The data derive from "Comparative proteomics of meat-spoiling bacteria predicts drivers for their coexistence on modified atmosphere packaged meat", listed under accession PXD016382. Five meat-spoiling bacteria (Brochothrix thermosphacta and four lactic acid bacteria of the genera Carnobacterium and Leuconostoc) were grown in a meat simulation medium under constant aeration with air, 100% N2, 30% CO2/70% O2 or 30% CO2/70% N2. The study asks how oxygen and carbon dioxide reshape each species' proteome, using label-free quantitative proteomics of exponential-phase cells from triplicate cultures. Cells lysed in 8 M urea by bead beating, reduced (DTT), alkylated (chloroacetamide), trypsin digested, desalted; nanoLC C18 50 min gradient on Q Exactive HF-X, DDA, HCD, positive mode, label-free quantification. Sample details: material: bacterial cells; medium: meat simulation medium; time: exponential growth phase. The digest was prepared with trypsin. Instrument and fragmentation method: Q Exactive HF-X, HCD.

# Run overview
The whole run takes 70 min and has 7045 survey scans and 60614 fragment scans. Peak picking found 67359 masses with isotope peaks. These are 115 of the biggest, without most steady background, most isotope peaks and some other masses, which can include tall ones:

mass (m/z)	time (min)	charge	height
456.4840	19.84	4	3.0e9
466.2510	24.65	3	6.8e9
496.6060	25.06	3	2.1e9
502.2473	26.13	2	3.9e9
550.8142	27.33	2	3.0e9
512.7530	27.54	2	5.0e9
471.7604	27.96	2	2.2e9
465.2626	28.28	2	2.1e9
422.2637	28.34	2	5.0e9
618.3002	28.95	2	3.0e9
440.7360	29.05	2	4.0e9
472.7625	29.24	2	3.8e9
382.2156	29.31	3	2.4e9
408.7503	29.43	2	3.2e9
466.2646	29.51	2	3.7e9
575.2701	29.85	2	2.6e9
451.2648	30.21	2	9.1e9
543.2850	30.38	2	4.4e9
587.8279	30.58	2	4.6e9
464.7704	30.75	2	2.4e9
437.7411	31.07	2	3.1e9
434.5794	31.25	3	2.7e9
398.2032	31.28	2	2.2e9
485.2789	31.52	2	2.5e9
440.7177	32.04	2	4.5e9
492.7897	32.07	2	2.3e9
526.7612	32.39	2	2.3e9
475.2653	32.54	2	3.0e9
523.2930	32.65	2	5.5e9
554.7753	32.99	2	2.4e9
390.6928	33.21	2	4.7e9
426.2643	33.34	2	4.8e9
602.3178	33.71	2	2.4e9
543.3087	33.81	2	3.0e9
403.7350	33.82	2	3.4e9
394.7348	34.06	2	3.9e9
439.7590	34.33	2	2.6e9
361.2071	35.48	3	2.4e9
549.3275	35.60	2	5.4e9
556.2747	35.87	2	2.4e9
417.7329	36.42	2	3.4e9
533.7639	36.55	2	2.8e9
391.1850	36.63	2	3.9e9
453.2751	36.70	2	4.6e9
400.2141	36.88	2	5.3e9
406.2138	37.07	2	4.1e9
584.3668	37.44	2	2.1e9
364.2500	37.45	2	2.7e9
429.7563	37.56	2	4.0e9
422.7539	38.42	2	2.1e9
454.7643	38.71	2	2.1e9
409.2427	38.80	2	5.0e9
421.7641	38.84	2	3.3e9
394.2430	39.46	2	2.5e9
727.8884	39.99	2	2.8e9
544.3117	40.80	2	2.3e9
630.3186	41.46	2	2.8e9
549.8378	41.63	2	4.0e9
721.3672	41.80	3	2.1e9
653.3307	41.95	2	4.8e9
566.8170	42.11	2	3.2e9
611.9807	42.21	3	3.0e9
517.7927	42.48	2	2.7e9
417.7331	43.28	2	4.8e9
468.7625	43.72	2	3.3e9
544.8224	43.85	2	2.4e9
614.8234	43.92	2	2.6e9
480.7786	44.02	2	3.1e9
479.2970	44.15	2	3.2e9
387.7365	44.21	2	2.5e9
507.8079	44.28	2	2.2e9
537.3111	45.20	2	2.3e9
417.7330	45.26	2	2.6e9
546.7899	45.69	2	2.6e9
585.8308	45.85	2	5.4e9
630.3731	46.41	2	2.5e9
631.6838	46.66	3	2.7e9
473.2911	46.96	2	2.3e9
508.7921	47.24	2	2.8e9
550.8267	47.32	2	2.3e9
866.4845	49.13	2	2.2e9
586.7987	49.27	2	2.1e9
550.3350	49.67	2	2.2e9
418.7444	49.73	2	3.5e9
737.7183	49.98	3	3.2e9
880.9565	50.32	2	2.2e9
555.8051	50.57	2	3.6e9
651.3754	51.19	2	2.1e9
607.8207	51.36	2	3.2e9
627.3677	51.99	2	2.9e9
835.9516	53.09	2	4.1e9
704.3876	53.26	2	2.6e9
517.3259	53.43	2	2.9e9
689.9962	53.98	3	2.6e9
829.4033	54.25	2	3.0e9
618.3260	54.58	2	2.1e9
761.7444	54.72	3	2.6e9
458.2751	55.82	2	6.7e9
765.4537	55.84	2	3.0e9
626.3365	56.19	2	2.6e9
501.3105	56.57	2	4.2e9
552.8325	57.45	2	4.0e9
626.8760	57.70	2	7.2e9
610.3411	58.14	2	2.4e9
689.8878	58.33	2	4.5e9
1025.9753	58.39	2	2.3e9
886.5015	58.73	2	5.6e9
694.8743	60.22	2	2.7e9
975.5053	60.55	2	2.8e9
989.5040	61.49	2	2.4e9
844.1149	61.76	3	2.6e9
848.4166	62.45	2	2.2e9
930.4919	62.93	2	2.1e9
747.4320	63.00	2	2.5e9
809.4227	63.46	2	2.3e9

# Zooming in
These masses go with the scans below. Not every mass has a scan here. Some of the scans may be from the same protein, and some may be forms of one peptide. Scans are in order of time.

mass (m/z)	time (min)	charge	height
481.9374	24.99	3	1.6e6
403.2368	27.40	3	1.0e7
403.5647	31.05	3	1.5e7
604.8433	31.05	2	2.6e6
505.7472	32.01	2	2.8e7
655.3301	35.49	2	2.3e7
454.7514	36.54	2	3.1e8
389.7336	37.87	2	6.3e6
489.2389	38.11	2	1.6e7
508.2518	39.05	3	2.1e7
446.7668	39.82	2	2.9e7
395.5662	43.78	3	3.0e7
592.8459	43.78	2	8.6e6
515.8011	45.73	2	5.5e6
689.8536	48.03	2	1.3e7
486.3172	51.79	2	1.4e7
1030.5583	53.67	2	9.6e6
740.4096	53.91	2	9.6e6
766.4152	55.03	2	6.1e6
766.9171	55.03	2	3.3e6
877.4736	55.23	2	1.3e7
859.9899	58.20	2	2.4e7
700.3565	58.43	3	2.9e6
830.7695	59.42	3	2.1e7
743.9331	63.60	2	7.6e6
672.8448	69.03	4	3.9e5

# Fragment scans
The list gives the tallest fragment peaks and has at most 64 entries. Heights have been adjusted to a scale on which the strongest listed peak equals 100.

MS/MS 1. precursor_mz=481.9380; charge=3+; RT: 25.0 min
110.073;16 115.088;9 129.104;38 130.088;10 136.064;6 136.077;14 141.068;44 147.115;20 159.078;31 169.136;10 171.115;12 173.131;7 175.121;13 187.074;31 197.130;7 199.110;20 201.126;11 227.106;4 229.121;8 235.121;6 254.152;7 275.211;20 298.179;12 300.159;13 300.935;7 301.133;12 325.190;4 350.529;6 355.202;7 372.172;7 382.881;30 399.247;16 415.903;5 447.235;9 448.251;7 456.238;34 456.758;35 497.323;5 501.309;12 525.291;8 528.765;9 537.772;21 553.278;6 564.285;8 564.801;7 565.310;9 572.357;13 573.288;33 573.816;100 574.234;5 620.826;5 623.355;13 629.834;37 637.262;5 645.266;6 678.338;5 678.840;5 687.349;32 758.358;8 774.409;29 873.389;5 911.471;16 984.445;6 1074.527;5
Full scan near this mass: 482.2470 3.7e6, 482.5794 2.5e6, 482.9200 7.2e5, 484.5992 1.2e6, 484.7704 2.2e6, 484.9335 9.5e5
Sequences that fit:
  LALAFTVYYPER via the M+1 peak, 30%
Protein: Putative 2-succinyl-6-hydroxy-2,4-cyclohexadiene-1-carboxylate synthase (menH, A0A7Z8CZD5, Carnobacterium divergens), if the peptide is right
Ions assigned: 136.077 -> immonium Y, 175.121 -> y1, 528.765 -> y8-H2O(2+), 537.772 -> y8(2+), 564.285 -> y4, 573.288 -> y9(2+), 620.826 -> y10-H2O(2+), 629.834 -> y10(2+), 1074.527 -> y8

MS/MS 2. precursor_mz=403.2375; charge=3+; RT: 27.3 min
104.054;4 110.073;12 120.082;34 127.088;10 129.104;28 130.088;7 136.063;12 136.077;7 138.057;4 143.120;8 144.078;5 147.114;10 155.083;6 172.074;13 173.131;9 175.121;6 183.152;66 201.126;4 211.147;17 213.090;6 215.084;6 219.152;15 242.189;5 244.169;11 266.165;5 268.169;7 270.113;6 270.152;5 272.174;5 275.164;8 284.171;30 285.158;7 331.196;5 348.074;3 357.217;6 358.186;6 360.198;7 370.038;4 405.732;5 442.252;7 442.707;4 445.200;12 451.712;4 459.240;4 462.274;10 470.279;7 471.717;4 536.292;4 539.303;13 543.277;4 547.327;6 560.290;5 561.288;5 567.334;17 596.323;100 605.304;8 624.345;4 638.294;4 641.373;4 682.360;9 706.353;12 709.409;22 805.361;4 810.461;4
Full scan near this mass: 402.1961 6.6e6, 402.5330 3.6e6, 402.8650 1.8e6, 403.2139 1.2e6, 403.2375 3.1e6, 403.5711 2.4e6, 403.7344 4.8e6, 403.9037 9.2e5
Sequences that fit:
  NGIIKDPSVHK, 99%
Protein: RNA binding methyltransferase FtsJ like (C122C_1944, A0A9Q3SWF3)
Ions assigned: 110.073 -> immonium H, 129.104 -> y1-H2O, 130.088 -> y1-NH3, 144.078 -> a2, 147.114 -> y1, 172.074 -> b2, 266.165 -> y2-H2O, 275.164 -> y5-H2O(2+), 284.171 -> y2, 285.158 -> b3, 357.217 -> int IKD, 405.732 -> y7(2+), 462.274 -> y8(2+), 470.279 -> y4, 547.327 -> y10(2+), 567.334 -> y5, 624.345 -> b6-NH3, 641.373 -> b6, 682.360 -> y6, 810.461 -> y7

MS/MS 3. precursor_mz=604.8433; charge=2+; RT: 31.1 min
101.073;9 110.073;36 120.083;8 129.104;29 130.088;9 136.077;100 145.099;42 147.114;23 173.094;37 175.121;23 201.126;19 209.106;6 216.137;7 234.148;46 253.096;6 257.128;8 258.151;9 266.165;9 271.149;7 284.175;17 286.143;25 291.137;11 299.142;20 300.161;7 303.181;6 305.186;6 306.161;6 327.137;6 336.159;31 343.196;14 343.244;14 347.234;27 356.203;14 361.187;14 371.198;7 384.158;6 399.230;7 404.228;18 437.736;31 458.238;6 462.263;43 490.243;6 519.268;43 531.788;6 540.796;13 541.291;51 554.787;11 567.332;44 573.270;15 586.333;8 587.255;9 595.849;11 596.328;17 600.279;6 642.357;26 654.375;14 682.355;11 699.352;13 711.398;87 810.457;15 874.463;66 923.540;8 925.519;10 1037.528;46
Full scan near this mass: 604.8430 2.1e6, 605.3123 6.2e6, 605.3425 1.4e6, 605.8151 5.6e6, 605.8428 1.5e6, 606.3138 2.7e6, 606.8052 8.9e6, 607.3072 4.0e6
Compared with scan 2, the neutral mass is about 0.98 Da heavier. Recurring here: that scan's y1, y2, y5, y6 and y7. Shifted by that mass: that scan's b3 to 286.143, b6 to 642.357.
Sequences that fit:
  N(+0.98)GIIKDPSVHK, 95%
Protein: RNA binding methyltransferase FtsJ like (C122C_1944, A0A9Q3SWF3)
Ions assigned: 110.073 -> immonium H, 129.104 -> y1-H2O, 130.088 -> y1-NH3, 147.114 -> y1, 258.151 -> a3, 266.165 -> y2-H2O, 284.175 -> y2, 286.143 -> b3, 399.230 -> b4, 531.788 -> b10(2+), 567.332 -> y5, 596.328 -> parent-NH3(2+), 642.357 -> b6, 682.355 -> y6, 810.457 -> y7, 923.540 -> y8

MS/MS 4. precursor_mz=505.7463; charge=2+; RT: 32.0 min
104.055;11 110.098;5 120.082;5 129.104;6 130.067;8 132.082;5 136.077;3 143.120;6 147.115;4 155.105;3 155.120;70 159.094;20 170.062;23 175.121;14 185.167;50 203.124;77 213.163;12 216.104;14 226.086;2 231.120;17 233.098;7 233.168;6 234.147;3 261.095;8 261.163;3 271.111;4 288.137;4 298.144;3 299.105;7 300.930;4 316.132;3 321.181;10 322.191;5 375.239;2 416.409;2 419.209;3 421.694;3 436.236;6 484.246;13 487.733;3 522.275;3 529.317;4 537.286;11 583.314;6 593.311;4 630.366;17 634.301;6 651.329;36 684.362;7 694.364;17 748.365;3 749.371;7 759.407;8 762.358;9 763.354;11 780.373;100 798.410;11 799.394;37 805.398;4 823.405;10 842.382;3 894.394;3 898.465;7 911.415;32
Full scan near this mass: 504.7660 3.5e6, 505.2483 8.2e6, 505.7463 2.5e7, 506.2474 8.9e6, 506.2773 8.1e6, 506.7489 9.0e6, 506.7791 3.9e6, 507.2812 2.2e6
Sequences that fit:
  VMENTNFR, 99%
Protein: RNA binding methyltransferase FtsJ like (C122C_1944, A0A9Q3SWF3)
Ions assigned: 104.055 -> immonium M, 120.082 -> immonium F, 175.121 -> y1, 203.124 -> a2, 231.120 -> b2, 233.098 -> int ME-CO, 261.095 -> int ME, 322.191 -> y2, 419.209 -> y3-NH3, 436.236 -> y3, 537.286 -> y4, 634.301 -> y5-NH3, 651.329 -> y5, 762.358 -> y6-H2O, 763.354 -> y6-NH3, 780.373 -> y6, 894.394 -> y7-NH3, 911.415 -> y7
Apparently also in the isolation window: LVNTVYSSK, charge 2, m/z 505.79; its peaks: 147.115 -> y1, 213.163 -> b2, 234.147 -> y2, 321.181 -> y3, 484.246 -> y4, 583.314 -> y5, 684.362 -> y6, 798.410 -> y7

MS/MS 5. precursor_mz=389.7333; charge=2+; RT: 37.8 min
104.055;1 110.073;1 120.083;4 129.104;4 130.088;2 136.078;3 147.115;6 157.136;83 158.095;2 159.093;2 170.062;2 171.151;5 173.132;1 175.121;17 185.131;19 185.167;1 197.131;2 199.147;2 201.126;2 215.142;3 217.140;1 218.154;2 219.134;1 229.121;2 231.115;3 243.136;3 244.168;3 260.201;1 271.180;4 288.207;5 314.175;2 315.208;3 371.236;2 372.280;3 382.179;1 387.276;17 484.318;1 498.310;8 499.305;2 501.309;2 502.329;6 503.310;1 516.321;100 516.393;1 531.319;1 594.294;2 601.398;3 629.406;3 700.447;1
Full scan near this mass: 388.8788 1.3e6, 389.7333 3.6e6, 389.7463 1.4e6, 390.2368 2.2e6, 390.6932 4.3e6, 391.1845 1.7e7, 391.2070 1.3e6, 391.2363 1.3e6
Sequences that fit: no confident match

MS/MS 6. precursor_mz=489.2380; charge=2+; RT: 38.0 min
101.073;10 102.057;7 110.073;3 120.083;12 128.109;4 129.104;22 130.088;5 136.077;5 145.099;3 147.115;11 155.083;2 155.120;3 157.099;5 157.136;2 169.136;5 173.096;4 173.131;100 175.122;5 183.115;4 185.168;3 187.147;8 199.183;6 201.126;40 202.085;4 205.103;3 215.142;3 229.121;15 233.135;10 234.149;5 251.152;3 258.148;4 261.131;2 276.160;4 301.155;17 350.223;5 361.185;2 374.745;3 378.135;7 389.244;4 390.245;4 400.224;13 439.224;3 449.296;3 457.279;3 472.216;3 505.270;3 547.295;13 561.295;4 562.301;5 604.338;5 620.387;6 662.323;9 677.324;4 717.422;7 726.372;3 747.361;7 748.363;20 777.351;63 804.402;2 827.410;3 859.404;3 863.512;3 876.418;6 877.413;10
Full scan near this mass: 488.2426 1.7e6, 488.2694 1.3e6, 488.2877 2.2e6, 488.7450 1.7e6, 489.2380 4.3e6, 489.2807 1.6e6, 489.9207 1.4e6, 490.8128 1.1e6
Sequences that fit:
  TVDDFVN(-17.03)GK, 75%
Protein: Sorbitol dehydrogenase (C122C_0949, A0A9Q3SVY3), if the peptide is right
Ions assigned: 120.083 -> immonium F, 129.104 -> y1-H2O, 130.088 -> y1-NH3, 147.115 -> y1, 173.131 -> a2, 183.115 -> b2-H2O, 201.126 -> b2, 301.155 -> y3, 378.135 -> int DDF, 400.224 -> y4, 547.295 -> y5, 662.323 -> y6, 677.324 -> b6, 777.351 -> y7, 876.418 -> y8

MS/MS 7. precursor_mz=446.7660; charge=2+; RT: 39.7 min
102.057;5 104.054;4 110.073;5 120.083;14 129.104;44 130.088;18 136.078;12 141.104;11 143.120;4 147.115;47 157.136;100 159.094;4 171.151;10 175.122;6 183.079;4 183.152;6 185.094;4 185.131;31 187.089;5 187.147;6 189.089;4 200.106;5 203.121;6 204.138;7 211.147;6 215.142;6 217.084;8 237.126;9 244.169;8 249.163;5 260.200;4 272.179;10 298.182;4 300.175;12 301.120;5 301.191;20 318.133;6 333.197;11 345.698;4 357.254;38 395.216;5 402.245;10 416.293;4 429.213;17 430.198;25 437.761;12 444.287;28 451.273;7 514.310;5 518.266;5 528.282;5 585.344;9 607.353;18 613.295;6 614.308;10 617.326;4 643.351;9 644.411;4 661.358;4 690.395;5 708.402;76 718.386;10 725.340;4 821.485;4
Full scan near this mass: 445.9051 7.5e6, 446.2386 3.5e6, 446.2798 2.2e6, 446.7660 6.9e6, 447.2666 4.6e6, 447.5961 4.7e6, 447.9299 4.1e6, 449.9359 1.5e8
Sequences that fit:
  ALTYSPIK, 99%
Protein: RNA binding methyltransferase FtsJ like (C122C_1944, A0A9Q3SWF3)
Ions assigned: 129.104 -> y1-H2O, 130.088 -> y1-NH3, 136.078 -> immonium Y, 147.115 -> y1, 157.136 -> a2, 183.152 -> int PI-CO, 185.094 -> int SP, 185.131 -> b2, 187.147 -> int LT-CO, 211.147 -> int PI, 215.142 -> int LT, 260.200 -> y2, 298.182 -> int SPI, 345.698 -> y6-H2O(2+), 357.254 -> y3, 402.245 -> y7-H2O(2+), 437.761 -> parent-H2O(2+), 444.287 -> y4, 518.266 -> b5-H2O, 607.353 -> y5, 690.395 -> y6-H2O, 708.402 -> y6, 821.485 -> y7

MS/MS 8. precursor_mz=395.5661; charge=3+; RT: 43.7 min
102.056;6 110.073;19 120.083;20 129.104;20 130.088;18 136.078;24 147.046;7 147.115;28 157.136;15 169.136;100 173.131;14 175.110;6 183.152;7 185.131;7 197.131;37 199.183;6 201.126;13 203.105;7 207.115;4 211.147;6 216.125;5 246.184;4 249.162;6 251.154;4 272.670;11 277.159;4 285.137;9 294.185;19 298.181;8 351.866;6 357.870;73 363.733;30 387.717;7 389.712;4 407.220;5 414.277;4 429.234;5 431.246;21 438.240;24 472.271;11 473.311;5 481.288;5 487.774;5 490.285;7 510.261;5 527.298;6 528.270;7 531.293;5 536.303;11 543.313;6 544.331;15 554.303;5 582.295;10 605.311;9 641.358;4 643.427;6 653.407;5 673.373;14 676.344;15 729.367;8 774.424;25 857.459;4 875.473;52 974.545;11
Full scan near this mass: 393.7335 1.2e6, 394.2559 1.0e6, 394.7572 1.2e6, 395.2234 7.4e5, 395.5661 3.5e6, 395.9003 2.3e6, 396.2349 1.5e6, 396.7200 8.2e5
Sequences that fit:
  IPVTTELHFK, 99%
Protein: RNA binding methyltransferase FtsJ like (C122C_1944, A0A9Q3SWF3)
Ions assigned: 102.056 -> immonium E, 110.073 -> immonium H, 120.083 -> immonium F, 129.104 -> y1-H2O, 130.088 -> y1-NH3, 147.115 -> y1, 183.152 -> a2, 211.147 -> b2, 216.125 -> y3(2+), 272.670 -> y4(2+), 277.159 -> y2-NH3, 294.185 -> y2, 298.181 -> int PVT, 357.870 -> y9(3+), 387.717 -> y6(2+), 429.234 -> y7-H2O(2+), 431.246 -> y3, 438.240 -> y7(2+), 487.774 -> y8(2+), 528.270 -> int PVTTE, 536.303 -> y9(2+), 544.331 -> y4, 641.358 -> b6, 673.373 -> y5, 774.424 -> y6, 857.459 -> y7-H2O, 875.473 -> y7, 974.545 -> y8

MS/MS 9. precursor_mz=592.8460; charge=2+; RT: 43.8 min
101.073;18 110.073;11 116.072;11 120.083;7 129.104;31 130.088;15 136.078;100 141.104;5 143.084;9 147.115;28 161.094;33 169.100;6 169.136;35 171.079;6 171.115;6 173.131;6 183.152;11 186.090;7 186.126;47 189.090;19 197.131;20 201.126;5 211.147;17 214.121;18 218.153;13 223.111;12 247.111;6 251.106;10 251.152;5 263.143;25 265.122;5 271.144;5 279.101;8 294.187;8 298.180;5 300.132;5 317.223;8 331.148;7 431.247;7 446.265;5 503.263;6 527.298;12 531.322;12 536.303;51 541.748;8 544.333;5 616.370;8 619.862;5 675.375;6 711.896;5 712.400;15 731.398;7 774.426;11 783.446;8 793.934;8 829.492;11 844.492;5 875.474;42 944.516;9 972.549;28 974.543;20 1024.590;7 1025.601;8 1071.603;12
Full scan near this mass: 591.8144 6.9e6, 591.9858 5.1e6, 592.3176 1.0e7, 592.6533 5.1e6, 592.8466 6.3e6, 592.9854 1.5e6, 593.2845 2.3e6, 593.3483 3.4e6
The same neutral mass as scan 8, at another charge and at about the same time. The peaks in common include that scan's y1, y2, y3, y4, y6, y7, y8 and y9(2+).
Sequences that fit:
  IPVTTELHFK, 99%
Protein: RNA binding methyltransferase FtsJ like (C122C_1944, A0A9Q3SWF3)
Ions assigned: 110.073 -> immonium H, 120.083 -> immonium F, 129.104 -> y1-H2O, 130.088 -> y1-NH3, 147.115 -> y1, 183.152 -> a2, 211.147 -> b2, 294.187 -> y2, 298.180 -> int PVT, 431.247 -> y3, 536.303 -> y9(2+), 544.333 -> y4, 774.426 -> y6, 875.474 -> y7, 974.543 -> y8, 1071.603 -> y9

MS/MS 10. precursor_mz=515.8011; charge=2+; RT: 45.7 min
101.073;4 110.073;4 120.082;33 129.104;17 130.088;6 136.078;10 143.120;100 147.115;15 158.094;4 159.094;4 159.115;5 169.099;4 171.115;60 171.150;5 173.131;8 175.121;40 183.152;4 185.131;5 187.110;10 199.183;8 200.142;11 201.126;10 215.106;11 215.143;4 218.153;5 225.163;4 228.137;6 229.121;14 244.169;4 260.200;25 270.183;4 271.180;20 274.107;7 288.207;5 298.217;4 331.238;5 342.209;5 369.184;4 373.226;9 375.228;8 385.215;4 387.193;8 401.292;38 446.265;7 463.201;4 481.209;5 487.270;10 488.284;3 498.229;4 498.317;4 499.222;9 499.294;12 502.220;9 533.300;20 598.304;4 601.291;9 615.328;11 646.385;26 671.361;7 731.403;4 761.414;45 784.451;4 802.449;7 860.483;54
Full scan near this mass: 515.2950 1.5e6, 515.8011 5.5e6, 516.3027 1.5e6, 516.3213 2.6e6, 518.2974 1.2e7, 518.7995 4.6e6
Sequences that fit:
  AVVDLSADIK, 99%
Protein: tRNA(Met) cytidine acetate ligase (tmcAL, A0A9Q3SW14)
Ions assigned: 129.104 -> y1-H2O, 130.088 -> y1-NH3, 143.120 -> a2, 147.115 -> y1, 171.115 -> b2, 173.131 -> int LS-CO, 187.110 -> int VD-CO, 201.126 -> int LS, 215.106 -> int VD, 229.121 -> int DL, 260.200 -> y2, 270.183 -> b3, 274.107 -> int SAD, 375.228 -> y3, 385.215 -> b4, 387.193 -> int DLSA, 446.265 -> y4, 533.300 -> y5, 646.385 -> y6, 761.414 -> y7, 860.483 -> y8

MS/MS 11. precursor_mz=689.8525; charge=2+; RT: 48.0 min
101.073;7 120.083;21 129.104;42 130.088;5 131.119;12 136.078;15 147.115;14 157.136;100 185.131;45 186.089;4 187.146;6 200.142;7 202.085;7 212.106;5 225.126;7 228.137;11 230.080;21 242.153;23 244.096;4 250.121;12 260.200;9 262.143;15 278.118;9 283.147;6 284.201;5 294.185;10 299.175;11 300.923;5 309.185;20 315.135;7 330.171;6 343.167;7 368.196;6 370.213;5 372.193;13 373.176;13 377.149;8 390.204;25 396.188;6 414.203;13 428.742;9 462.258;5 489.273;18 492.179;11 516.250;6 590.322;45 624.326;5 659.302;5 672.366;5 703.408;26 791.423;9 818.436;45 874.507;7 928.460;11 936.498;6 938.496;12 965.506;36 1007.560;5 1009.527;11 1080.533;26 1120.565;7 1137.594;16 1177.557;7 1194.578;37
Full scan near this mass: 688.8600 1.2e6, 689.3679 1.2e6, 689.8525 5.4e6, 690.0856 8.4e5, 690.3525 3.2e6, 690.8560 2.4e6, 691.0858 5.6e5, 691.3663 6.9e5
Sequences that fit:
  ALNDFDITVQDK, 99%
Protein: RNA binding methyltransferase FtsJ like (C122C_1944, A0A9Q3SWF3)
Ions assigned: 101.073 -> immonium Q, 120.083 -> immonium F, 129.104 -> y1-H2O, 130.088 -> y1-NH3, 147.115 -> y1, 157.136 -> a2, 185.131 -> b2, 200.142 -> int LN-CO, 202.085 -> int ND-CO, 228.137 -> int LN, 230.080 -> int ND, 244.096 -> int QD, 262.143 -> y2, 299.175 -> b3, 330.171 -> int DIT, 343.167 -> int LND, 372.193 -> y3-H2O, 373.176 -> y3-NH3, 377.149 -> int NDF, 390.204 -> y3, 414.203 -> b4, 489.273 -> y4, 492.179 -> int NDFD, 590.322 -> y5, 703.408 -> y6, 818.436 -> y7, 965.506 -> y8, 1080.533 -> y9, 1177.557 -> y10-NH3, 1194.578 -> y10

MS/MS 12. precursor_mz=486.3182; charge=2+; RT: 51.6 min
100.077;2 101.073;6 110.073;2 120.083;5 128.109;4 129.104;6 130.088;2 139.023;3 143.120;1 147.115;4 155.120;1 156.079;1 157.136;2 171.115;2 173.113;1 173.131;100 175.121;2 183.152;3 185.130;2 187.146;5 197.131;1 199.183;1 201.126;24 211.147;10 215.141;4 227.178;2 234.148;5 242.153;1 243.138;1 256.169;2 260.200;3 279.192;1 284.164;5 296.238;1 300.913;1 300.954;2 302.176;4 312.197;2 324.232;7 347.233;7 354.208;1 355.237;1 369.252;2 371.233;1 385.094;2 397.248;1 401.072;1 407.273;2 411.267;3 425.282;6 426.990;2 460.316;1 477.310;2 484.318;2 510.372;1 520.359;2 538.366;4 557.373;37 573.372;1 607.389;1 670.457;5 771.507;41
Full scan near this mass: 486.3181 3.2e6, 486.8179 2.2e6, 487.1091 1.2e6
Sequences that fit:
  TVTLPLISK, 99%
Protein: tRNA(Met) cytidine acetate ligase (tmcAL, A0A9Q3SW14)
Ions assigned: 129.104 -> y1-H2O, 130.088 -> y1-NH3, 147.115 -> y1, 173.131 -> a2, 183.152 -> int LP-CO, 187.146 -> int TL-CO, 197.131 -> int TL-H2O, 199.183 -> int LI-CO, 201.126 -> b2, 211.147 -> int LP, 215.141 -> int TL, 227.178 -> int LI, 234.148 -> y2, 279.192 -> y5(2+), 284.164 -> b3-H2O, 302.176 -> b3, 312.197 -> int TLP, 324.232 -> int LPL, 347.233 -> y3, 397.248 -> b4-H2O, 411.267 -> int VTLP, 425.282 -> int TLPL, 460.316 -> y4, 477.310 -> parent-H2O(2+), 557.373 -> y5, 607.389 -> b6-H2O, 670.457 -> y6, 771.507 -> y7

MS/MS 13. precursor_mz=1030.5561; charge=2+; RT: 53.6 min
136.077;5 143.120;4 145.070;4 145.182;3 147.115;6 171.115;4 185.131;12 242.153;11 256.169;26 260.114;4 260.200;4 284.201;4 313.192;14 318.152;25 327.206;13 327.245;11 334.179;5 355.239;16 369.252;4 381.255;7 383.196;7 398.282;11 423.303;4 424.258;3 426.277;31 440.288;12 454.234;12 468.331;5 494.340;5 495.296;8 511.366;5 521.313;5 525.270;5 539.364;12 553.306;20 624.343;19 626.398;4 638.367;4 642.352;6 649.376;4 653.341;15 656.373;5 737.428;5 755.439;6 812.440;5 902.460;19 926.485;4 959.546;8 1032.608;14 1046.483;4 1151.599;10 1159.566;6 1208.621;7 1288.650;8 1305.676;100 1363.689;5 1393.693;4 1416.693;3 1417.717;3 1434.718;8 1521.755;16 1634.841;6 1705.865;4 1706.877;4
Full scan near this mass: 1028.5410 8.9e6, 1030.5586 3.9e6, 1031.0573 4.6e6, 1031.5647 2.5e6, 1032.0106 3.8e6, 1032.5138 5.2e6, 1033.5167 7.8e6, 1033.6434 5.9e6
Sequences that fit:
  LAAVALSEPGPQNYQNFIK, 99%
Protein: tRNA(Met) cytidine acetate ligase (tmcAL, A0A9Q3SW14)
Ions assigned: 136.077 -> immonium Y, 143.120 -> int AV-CO, 147.115 -> y1, 171.115 -> int AV, 185.131 -> b2, 242.153 -> int AAV, 256.169 -> b3, 260.200 -> y2, 284.201 -> int VAL, 313.192 -> int AAVA, 327.245 -> a4, 355.239 -> b4, 398.282 -> a5, 426.277 -> b5, 511.366 -> a6, 521.313 -> y4, 539.364 -> b6, 626.398 -> b7, 649.376 -> y5, 653.341 -> y11(2+), 737.428 -> b8-H2O, 755.439 -> b8, 812.440 -> y6, 926.485 -> y7, 1151.599 -> y9, 1208.621 -> y10, 1288.650 -> y11-NH3, 1305.676 -> y11, 1434.718 -> y12, 1521.755 -> y13, 1634.841 -> y14, 1705.865 -> y15, 1706.877 -> y15 M+1

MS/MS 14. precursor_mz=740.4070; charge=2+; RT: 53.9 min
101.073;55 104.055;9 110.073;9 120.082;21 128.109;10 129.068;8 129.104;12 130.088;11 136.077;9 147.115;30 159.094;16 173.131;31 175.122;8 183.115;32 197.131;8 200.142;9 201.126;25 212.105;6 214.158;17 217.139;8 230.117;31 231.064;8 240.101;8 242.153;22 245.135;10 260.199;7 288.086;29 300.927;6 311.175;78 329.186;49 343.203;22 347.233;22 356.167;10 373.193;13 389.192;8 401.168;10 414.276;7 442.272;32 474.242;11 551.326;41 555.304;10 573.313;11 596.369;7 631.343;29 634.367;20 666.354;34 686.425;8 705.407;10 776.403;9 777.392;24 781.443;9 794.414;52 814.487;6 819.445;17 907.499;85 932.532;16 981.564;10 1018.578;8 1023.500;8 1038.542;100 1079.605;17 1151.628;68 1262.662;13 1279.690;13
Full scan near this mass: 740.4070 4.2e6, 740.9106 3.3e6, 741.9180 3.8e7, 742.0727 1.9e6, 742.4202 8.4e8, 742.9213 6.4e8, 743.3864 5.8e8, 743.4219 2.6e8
Sequences that fit:
  VTQLMIQDGFSIK, 99%
Protein: RNA binding methyltransferase FtsJ like (C122C_1944, A0A9Q3SWF3)
Ions assigned: 101.073 -> immonium Q, 104.055 -> immonium M, 120.082 -> immonium F, 129.104 -> y1-H2O, 130.088 -> y1-NH3, 147.115 -> y1, 173.131 -> a2, 183.115 -> b2-H2O, 201.126 -> b2, 212.105 -> int TQ-H2O, 214.158 -> int QL-CO, 217.139 -> int LM-CO, 230.117 -> int TQ, 242.153 -> int QL, 245.135 -> int LM, 260.199 -> y2, 311.175 -> b3-H2O, 329.186 -> b3, 343.203 -> int TQL, 347.233 -> y3, 373.193 -> int QLM, 414.276 -> a4, 442.272 -> b4, 474.242 -> int TQLM, 551.326 -> y5, 555.304 -> b5-H2O, 573.313 -> b5, 631.343 -> y11-H2O(2+), 666.354 -> y6, 776.403 -> y7-H2O, 777.392 -> y7-NH3, 794.414 -> y7, 907.499 -> y8, 1038.542 -> y9, 1151.628 -> y10, 1262.662 -> y11-NH3, 1279.690 -> y11

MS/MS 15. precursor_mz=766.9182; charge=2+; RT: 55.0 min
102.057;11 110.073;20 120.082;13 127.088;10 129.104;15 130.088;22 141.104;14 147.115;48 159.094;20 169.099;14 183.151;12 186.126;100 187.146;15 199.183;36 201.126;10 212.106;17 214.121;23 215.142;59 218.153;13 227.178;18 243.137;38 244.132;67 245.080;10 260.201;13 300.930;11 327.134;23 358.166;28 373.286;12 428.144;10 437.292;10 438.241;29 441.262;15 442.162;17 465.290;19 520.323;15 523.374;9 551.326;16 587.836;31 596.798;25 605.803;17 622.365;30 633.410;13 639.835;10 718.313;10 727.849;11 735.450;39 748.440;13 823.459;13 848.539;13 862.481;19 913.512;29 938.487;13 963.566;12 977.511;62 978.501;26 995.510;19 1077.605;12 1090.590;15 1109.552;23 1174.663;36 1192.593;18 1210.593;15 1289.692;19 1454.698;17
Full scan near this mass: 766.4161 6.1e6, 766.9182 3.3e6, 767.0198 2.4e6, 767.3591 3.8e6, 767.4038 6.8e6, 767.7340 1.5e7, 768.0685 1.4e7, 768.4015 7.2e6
Sequences that fit:
  LEDPNDILALGYAK via the M+1 peak, 99%
Protein: tRNA(Met) cytidine acetate ligase (tmcAL, A0A9Q3SW14)
Ions assigned: 102.057 -> immonium E, 129.104 -> y1-H2O, 130.088 -> y1-NH3, 147.115 -> y1, 201.126 -> y2-NH3, 215.142 -> a2, 218.153 -> y2, 243.137 -> b2, 327.134 -> int DPN, 358.166 -> b3, 438.241 -> y4, 442.162 -> int DPND, 551.326 -> y5, 587.836 -> y11(2+), 622.365 -> y6, 735.450 -> y7, 848.539 -> y8, 963.566 -> y9, 1077.605 -> y10, 1174.663 -> y11, 1289.692 -> y12

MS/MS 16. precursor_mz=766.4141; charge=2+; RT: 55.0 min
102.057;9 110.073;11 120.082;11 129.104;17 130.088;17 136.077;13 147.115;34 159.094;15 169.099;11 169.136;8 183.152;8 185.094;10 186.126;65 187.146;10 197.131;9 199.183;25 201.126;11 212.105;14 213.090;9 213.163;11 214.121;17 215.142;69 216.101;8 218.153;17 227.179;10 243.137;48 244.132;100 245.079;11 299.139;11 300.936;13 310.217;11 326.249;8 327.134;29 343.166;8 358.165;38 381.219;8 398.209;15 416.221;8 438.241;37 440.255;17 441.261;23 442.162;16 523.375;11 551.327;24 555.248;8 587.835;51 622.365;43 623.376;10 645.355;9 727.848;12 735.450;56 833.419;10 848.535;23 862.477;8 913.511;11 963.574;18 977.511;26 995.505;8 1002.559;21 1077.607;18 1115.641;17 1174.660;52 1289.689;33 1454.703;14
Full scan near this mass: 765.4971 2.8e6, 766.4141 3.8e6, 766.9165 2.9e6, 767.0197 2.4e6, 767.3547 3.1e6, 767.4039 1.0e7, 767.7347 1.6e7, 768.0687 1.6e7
Sequences that fit:
  LEDPNDILALGYAK, 99%
Protein: tRNA(Met) cytidine acetate ligase (tmcAL, A0A9Q3SW14)
Ions assigned: 102.057 -> immonium E, 129.104 -> y1-H2O, 130.088 -> y1-NH3, 136.077 -> immonium Y, 147.115 -> y1, 185.094 -> int DP-CO, 199.183 -> int IL-CO, 201.126 -> y2-NH3, 212.105 -> int PN, 213.090 -> int DP, 215.142 -> a2, 218.153 -> y2, 227.179 -> int IL, 243.137 -> b2, 245.079 -> int ED, 327.134 -> int DPN, 343.166 -> int NDI, 358.165 -> b3, 381.219 -> y3, 438.241 -> y4, 442.162 -> int DPND, 551.327 -> y5, 587.835 -> y11(2+), 622.365 -> y6, 645.355 -> y12(2+), 735.450 -> y7, 848.535 -> y8, 1077.607 -> y10, 1174.660 -> y11, 1289.689 -> y12

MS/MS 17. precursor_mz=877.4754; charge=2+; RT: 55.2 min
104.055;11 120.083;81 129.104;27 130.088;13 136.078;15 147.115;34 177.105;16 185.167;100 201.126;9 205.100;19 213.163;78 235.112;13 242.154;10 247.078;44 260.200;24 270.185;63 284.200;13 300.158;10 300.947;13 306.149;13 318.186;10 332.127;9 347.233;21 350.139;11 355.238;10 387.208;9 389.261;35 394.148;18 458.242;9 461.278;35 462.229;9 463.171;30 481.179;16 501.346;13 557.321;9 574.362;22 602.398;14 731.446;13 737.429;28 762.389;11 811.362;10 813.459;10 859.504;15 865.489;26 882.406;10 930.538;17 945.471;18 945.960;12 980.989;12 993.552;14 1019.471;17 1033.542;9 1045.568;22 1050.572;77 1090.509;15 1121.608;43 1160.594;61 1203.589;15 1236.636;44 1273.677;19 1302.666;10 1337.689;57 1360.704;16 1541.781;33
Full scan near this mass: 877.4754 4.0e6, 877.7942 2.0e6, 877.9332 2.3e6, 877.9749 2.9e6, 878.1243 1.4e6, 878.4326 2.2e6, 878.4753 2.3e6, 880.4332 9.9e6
Sequences that fit:
  VLGFTDAGQQYLNSIK, 99%
Protein: tRNA(Met) cytidine acetate ligase (tmcAL, A0A9Q3SW14)
Ions assigned: 120.083 -> immonium F, 129.104 -> y1-H2O, 130.088 -> y1-NH3, 136.078 -> immonium Y, 147.115 -> y1, 177.105 -> int GF-CO, 185.167 -> a2, 201.126 -> int SI, 205.100 -> int GF, 213.163 -> b2, 260.200 -> y2, 270.185 -> b3, 306.149 -> int GFT, 318.186 -> int LGF, 347.233 -> y3, 461.278 -> y4, 574.362 -> y5, 737.429 -> y6, 762.389 -> y14-H2O(2+), 865.489 -> y7, 993.552 -> y8, 1033.542 -> y9-NH3, 1050.572 -> y9, 1121.608 -> y10, 1236.636 -> y11, 1337.689 -> y12, 1541.781 -> y14
Apparently also in the isolation window: MDFSIDDAQETGAIIK, charge 2, m/z 877.43; its peaks: 247.078 -> b2, 394.148 -> b3, 481.179 -> b4, 501.346 -> y5, 602.398 -> y6, 859.504 -> y8, 930.538 -> y9, 1045.568 -> y10, 1160.594 -> y11, 1273.677 -> y12, 1360.704 -> y13

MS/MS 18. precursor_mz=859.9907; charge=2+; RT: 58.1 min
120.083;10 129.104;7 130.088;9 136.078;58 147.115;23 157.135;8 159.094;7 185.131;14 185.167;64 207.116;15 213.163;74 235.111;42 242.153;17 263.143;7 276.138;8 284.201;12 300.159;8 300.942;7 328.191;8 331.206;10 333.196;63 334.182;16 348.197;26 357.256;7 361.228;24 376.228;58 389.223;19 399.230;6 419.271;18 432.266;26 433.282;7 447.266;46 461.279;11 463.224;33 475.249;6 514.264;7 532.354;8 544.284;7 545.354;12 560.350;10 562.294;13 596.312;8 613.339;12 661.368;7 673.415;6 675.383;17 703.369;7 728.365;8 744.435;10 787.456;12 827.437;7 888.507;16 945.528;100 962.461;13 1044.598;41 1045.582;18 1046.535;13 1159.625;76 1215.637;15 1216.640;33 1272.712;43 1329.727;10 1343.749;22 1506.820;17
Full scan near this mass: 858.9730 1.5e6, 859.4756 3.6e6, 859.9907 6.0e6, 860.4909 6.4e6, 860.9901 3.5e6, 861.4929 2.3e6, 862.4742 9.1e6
Sequences that fit:
  LVYALDVGTNQLVWK, 99%
Protein: RNA binding methyltransferase FtsJ like (C122C_1944, A0A9Q3SWF3)
Ions assigned: 129.104 -> y1-H2O, 130.088 -> y1-NH3, 136.078 -> immonium Y, 147.115 -> y1, 157.135 -> int AL-CO, 159.094 -> immonium W, 185.131 -> int AL, 185.167 -> a2, 207.116 -> int YA-CO, 213.163 -> b2, 235.111 -> int YA, 242.153 -> int QL, 263.143 -> int VY, 300.159 -> int ALD, 328.191 -> int LDV, 333.196 -> y2, 334.182 -> int VYA, 348.197 -> int YAL, 376.228 -> b3, 399.230 -> int ALDV, 419.271 -> a4, 432.266 -> y3, 447.266 -> b4, 463.224 -> int YALD, 532.354 -> a5, 545.354 -> y4, 560.350 -> b5, 673.415 -> y5, 675.383 -> b6, 787.456 -> y6, 888.507 -> y7, 945.528 -> y8, 1044.598 -> y9, 1159.625 -> y10, 1272.712 -> y11, 1343.749 -> y12, 1506.820 -> y13

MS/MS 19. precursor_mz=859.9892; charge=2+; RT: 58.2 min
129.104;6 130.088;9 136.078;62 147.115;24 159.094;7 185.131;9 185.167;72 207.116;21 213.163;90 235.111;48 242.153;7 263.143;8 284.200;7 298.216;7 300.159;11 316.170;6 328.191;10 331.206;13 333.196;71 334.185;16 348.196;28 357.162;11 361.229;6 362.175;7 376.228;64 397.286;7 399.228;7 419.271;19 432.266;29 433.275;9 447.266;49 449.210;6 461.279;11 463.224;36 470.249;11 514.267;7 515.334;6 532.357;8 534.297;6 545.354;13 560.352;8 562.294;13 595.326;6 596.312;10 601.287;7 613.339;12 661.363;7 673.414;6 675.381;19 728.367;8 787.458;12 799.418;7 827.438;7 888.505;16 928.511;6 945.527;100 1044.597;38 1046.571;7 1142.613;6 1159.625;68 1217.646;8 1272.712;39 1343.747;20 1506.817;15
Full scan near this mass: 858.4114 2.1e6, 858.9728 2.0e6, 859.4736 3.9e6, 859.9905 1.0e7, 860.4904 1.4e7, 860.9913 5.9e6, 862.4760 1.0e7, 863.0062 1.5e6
The same precursor as scan 18 and at about the same time. Shared peaks include scan 18's y6, y7, y8, y9, y10, y11, y12 and y13.
Sequences that fit:
  LVYALDVGTNQLVWK, 99%
Protein: RNA binding methyltransferase FtsJ like (C122C_1944, A0A9Q3SWF3)
Ions assigned: 129.104 -> y1-H2O, 130.088 -> y1-NH3, 136.078 -> immonium Y, 147.115 -> y1, 159.094 -> immonium W, 185.131 -> int AL, 185.167 -> a2, 207.116 -> int YA-CO, 213.163 -> b2, 235.111 -> int YA, 242.153 -> int QL, 263.143 -> int VY, 300.159 -> int ALD, 316.170 -> y2-NH3, 328.191 -> int LDV, 333.196 -> y2, 348.196 -> int YAL, 376.228 -> b3, 399.228 -> int ALDV, 419.271 -> a4, 432.266 -> y3, 447.266 -> b4, 463.224 -> int YALD, 532.357 -> a5, 545.354 -> y4, 560.352 -> b5, 673.414 -> y5, 675.381 -> b6, 787.458 -> y6, 888.505 -> y7, 945.527 -> y8, 1044.597 -> y9, 1046.571 -> b10, 1159.625 -> y10, 1272.712 -> y11, 1343.747 -> y12, 1506.817 -> y13

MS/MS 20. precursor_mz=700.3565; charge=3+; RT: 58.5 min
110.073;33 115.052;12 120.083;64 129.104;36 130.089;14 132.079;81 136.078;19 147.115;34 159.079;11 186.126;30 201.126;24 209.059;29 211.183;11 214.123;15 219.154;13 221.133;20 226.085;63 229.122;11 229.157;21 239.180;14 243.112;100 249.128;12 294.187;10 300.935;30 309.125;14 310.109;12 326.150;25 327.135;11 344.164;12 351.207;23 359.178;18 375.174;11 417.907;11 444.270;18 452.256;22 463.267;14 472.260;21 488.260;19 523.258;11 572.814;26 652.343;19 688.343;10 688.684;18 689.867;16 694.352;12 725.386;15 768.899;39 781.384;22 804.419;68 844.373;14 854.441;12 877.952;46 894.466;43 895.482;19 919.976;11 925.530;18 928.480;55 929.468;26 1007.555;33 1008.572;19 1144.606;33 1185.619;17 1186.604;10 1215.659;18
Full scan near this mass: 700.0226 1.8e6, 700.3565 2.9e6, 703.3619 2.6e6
Sequences that fit:
  NQTFASAYAHLLEAETGFK via the M+1 peak, 99%
Protein: tRNA(Met) cytidine acetate ligase (tmcAL, A0A9Q3SW14)
Ions assigned: 110.073 -> immonium H, 120.083 -> immonium F, 129.104 -> y1-H2O, 130.089 -> y1-NH3, 136.078 -> immonium Y, 147.115 -> y1, 159.079 -> int AS, 221.133 -> int TF-CO, 226.085 -> b2-NH3, 243.112 -> b2, 249.128 -> int TF, 294.187 -> y2, 326.150 -> b3-H2O, 327.135 -> b3-NH3, 344.164 -> b3, 351.207 -> y3, 452.256 -> y4, 572.814 -> y10(2+), 652.343 -> y6, 689.867 -> y12(2+), 694.352 -> parent-NH3(3+), 725.386 -> y13(2+), 768.899 -> y14(2+), 781.384 -> y7, 804.419 -> y15(2+), 877.952 -> y16(2+), 894.466 -> y8, 928.480 -> y17(2+), 1007.555 -> y9, 1144.606 -> y10, 1215.659 -> y11

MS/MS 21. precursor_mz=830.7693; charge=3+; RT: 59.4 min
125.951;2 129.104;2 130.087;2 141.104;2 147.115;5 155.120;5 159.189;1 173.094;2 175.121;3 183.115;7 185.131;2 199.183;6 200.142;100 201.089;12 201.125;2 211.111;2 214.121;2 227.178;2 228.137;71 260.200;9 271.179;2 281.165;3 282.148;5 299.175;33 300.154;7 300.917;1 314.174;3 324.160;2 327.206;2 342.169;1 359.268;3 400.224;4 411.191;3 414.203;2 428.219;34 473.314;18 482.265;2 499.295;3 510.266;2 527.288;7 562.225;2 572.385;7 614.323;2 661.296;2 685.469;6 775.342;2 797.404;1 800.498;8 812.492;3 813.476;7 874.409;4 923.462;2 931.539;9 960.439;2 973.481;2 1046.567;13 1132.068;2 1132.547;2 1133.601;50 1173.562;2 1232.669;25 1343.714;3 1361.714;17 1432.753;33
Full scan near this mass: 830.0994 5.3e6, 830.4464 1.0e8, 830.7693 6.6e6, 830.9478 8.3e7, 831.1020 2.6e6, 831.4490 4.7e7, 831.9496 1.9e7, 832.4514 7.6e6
Sequences that fit:
  LITDTVGQLSQIYQMGEGLEHR via the M+2 peak, 45%
Protein: tRNA(Met) cytidine acetate ligase (tmcAL, A0A9Q3SW14), if the peptide is right
Ions assigned: 175.121 -> y1, 199.183 -> a2, 227.178 -> b2, 797.404 -> y7, 923.462 -> y16(2+)

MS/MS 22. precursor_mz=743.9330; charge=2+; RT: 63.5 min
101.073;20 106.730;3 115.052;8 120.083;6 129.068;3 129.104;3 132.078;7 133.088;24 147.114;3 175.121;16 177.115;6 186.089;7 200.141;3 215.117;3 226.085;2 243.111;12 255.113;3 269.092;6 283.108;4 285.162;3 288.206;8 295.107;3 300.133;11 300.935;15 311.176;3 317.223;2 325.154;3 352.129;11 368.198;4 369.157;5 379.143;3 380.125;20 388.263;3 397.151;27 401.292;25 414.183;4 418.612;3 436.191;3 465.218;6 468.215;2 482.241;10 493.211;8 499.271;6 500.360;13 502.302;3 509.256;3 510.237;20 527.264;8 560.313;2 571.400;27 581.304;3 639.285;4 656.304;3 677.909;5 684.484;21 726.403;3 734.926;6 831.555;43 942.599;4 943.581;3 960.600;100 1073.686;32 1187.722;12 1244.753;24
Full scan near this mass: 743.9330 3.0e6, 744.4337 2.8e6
Sequences that fit:
  GGQGNIEFLAVLIR, 99%
Protein: RNA binding methyltransferase FtsJ like (C122C_1944, A0A9Q3SWF3)
Ions assigned: 101.073 -> immonium Q, 115.052 -> b2, 120.083 -> immonium F, 175.121 -> y1, 186.089 -> int GQ, 215.117 -> a3, 226.085 -> b3-NH3, 243.111 -> b3, 283.108 -> b4-NH3, 285.162 -> int GNI, 288.206 -> y2, 300.133 -> b4, 397.151 -> b5-NH3, 401.292 -> y3, 414.183 -> b5, 499.271 -> a6, 500.360 -> y4, 509.256 -> b6-H2O, 510.237 -> b6-NH3, 527.264 -> b6, 571.400 -> y5, 639.285 -> b7-NH3, 656.304 -> b7, 677.909 -> y12-H2O(2+), 684.484 -> y6, 734.926 -> parent-H2O(2+), 831.555 -> y7, 942.599 -> y8-H2O, 943.581 -> y8-NH3, 960.600 -> y8, 1073.686 -> y9, 1187.722 -> y10, 1244.753 -> y11

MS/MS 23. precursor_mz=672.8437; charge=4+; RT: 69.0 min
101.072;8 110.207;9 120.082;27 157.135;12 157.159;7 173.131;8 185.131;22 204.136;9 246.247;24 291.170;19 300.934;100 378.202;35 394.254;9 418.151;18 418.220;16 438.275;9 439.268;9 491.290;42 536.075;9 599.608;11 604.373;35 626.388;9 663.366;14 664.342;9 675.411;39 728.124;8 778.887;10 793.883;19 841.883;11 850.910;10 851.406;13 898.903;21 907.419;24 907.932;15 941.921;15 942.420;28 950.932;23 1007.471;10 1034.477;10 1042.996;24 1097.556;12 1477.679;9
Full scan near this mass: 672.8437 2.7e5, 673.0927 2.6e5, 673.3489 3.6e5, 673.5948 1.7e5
Sequences that fit:
  QLTIQGSFINPNAFEDSLALLSSGK with a calcium ion in place of two protons (+37.947 Da) (unlocalised), 40%
Protein: Sorbitol dehydrogenase (C122C_0949, A0A9Q3SVY3), if the peptide is right
Ions assigned: 101.072 -> a1, 120.082 -> immonium F, 204.136 -> y2, 291.170 -> y3, 378.202 -> y4, 438.275 -> b4-H2O, 491.290 -> y5, 604.373 -> y6, 675.411 -> y7, 793.883 -> y15(2+), 850.910 -> y16(2+), 851.406 -> y16(2+) M+1

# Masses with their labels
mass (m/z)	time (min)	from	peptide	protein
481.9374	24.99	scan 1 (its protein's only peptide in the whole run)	LALAFTVYYPER via the M+1 peak (only a guess)	menH, if the peptide is right (rests on one peptide)
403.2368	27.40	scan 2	NGIIKDPSVHK	RNA binding methyltransferase FtsJ like (A0A9Q3SWF3)
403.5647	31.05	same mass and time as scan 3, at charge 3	N(+0.98)GIIKDPSVHK	RNA binding methyltransferase FtsJ like (A0A9Q3SWF3)
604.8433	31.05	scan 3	N(+0.98)GIIKDPSVHK	RNA binding methyltransferase FtsJ like (A0A9Q3SWF3)
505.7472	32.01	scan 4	VMENTNFR	RNA binding methyltransferase FtsJ like (A0A9Q3SWF3)
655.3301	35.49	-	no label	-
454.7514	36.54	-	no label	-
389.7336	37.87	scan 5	no label	-
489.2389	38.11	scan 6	TVDDFVN(-17.03)GK (uncertain)	Sorbitol dehydrogenase (A0A9Q3SVY3), if the peptide is right
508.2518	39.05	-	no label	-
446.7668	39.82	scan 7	ALTYSPIK	RNA binding methyltransferase FtsJ like (A0A9Q3SWF3)
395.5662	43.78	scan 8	IPVTTELHFK	RNA binding methyltransferase FtsJ like (A0A9Q3SWF3)
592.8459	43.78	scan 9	IPVTTELHFK	RNA binding methyltransferase FtsJ like (A0A9Q3SWF3)
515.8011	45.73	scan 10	AVVDLSADIK	tmcAL
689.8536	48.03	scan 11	ALNDFDITVQDK	RNA binding methyltransferase FtsJ like (A0A9Q3SWF3)
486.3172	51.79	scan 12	TVTLPLISK	tmcAL
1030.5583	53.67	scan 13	LAAVALSEPGPQNYQNFIK	tmcAL
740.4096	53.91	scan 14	VTQLMIQDGFSIK	RNA binding methyltransferase FtsJ like (A0A9Q3SWF3)
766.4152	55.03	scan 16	LEDPNDILALGYAK	tmcAL
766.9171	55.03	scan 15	LEDPNDILALGYAK via the M+1 peak	tmcAL
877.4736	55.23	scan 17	VLGFTDAGQQYLNSIK	tmcAL
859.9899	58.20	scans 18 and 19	LVYALDVGTNQLVWK	RNA binding methyltransferase FtsJ like (A0A9Q3SWF3)
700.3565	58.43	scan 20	NQTFASAYAHLLEAETGFK via the M+1 peak	tmcAL
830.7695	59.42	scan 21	LITDTVGQLSQIYQMGEGLEHR via the M+2 peak (only a guess)	tmcAL, if the peptide is right
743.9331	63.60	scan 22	GGQGNIEFLAVLIR	RNA binding methyltransferase FtsJ like (A0A9Q3SWF3)
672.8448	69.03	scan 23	QLTIQGSFINPNAFEDSLALLSSGK + a calcium ion in place of two protons (+37.947 Da) (site open) (only a guess)	Sorbitol dehydrogenase (A0A9Q3SVY3), if the peptide is right

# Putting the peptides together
- Scans 2, 3, 4, 7, 8, 9, 11, 14, 18, 19 and 22: 8 peptides of RNA binding methyltransferase FtsJ like (C122C_1944, A0A9Q3SWF3). These scans cover residues 49-58, 75-86, 109-123, 132-139, 198-208 and 214-248 of its 280 residues.
- Scans 10, 12, 13, 15, 16, 17 and 20: 6 peptides of tRNA(Met) cytidine acetate ligase (tmcAL, A0A9Q3SW14). These scans cover residues 129-171, 266-284, 323-338 and 340-348 of its 392 residues. Scan 21 may belong here too.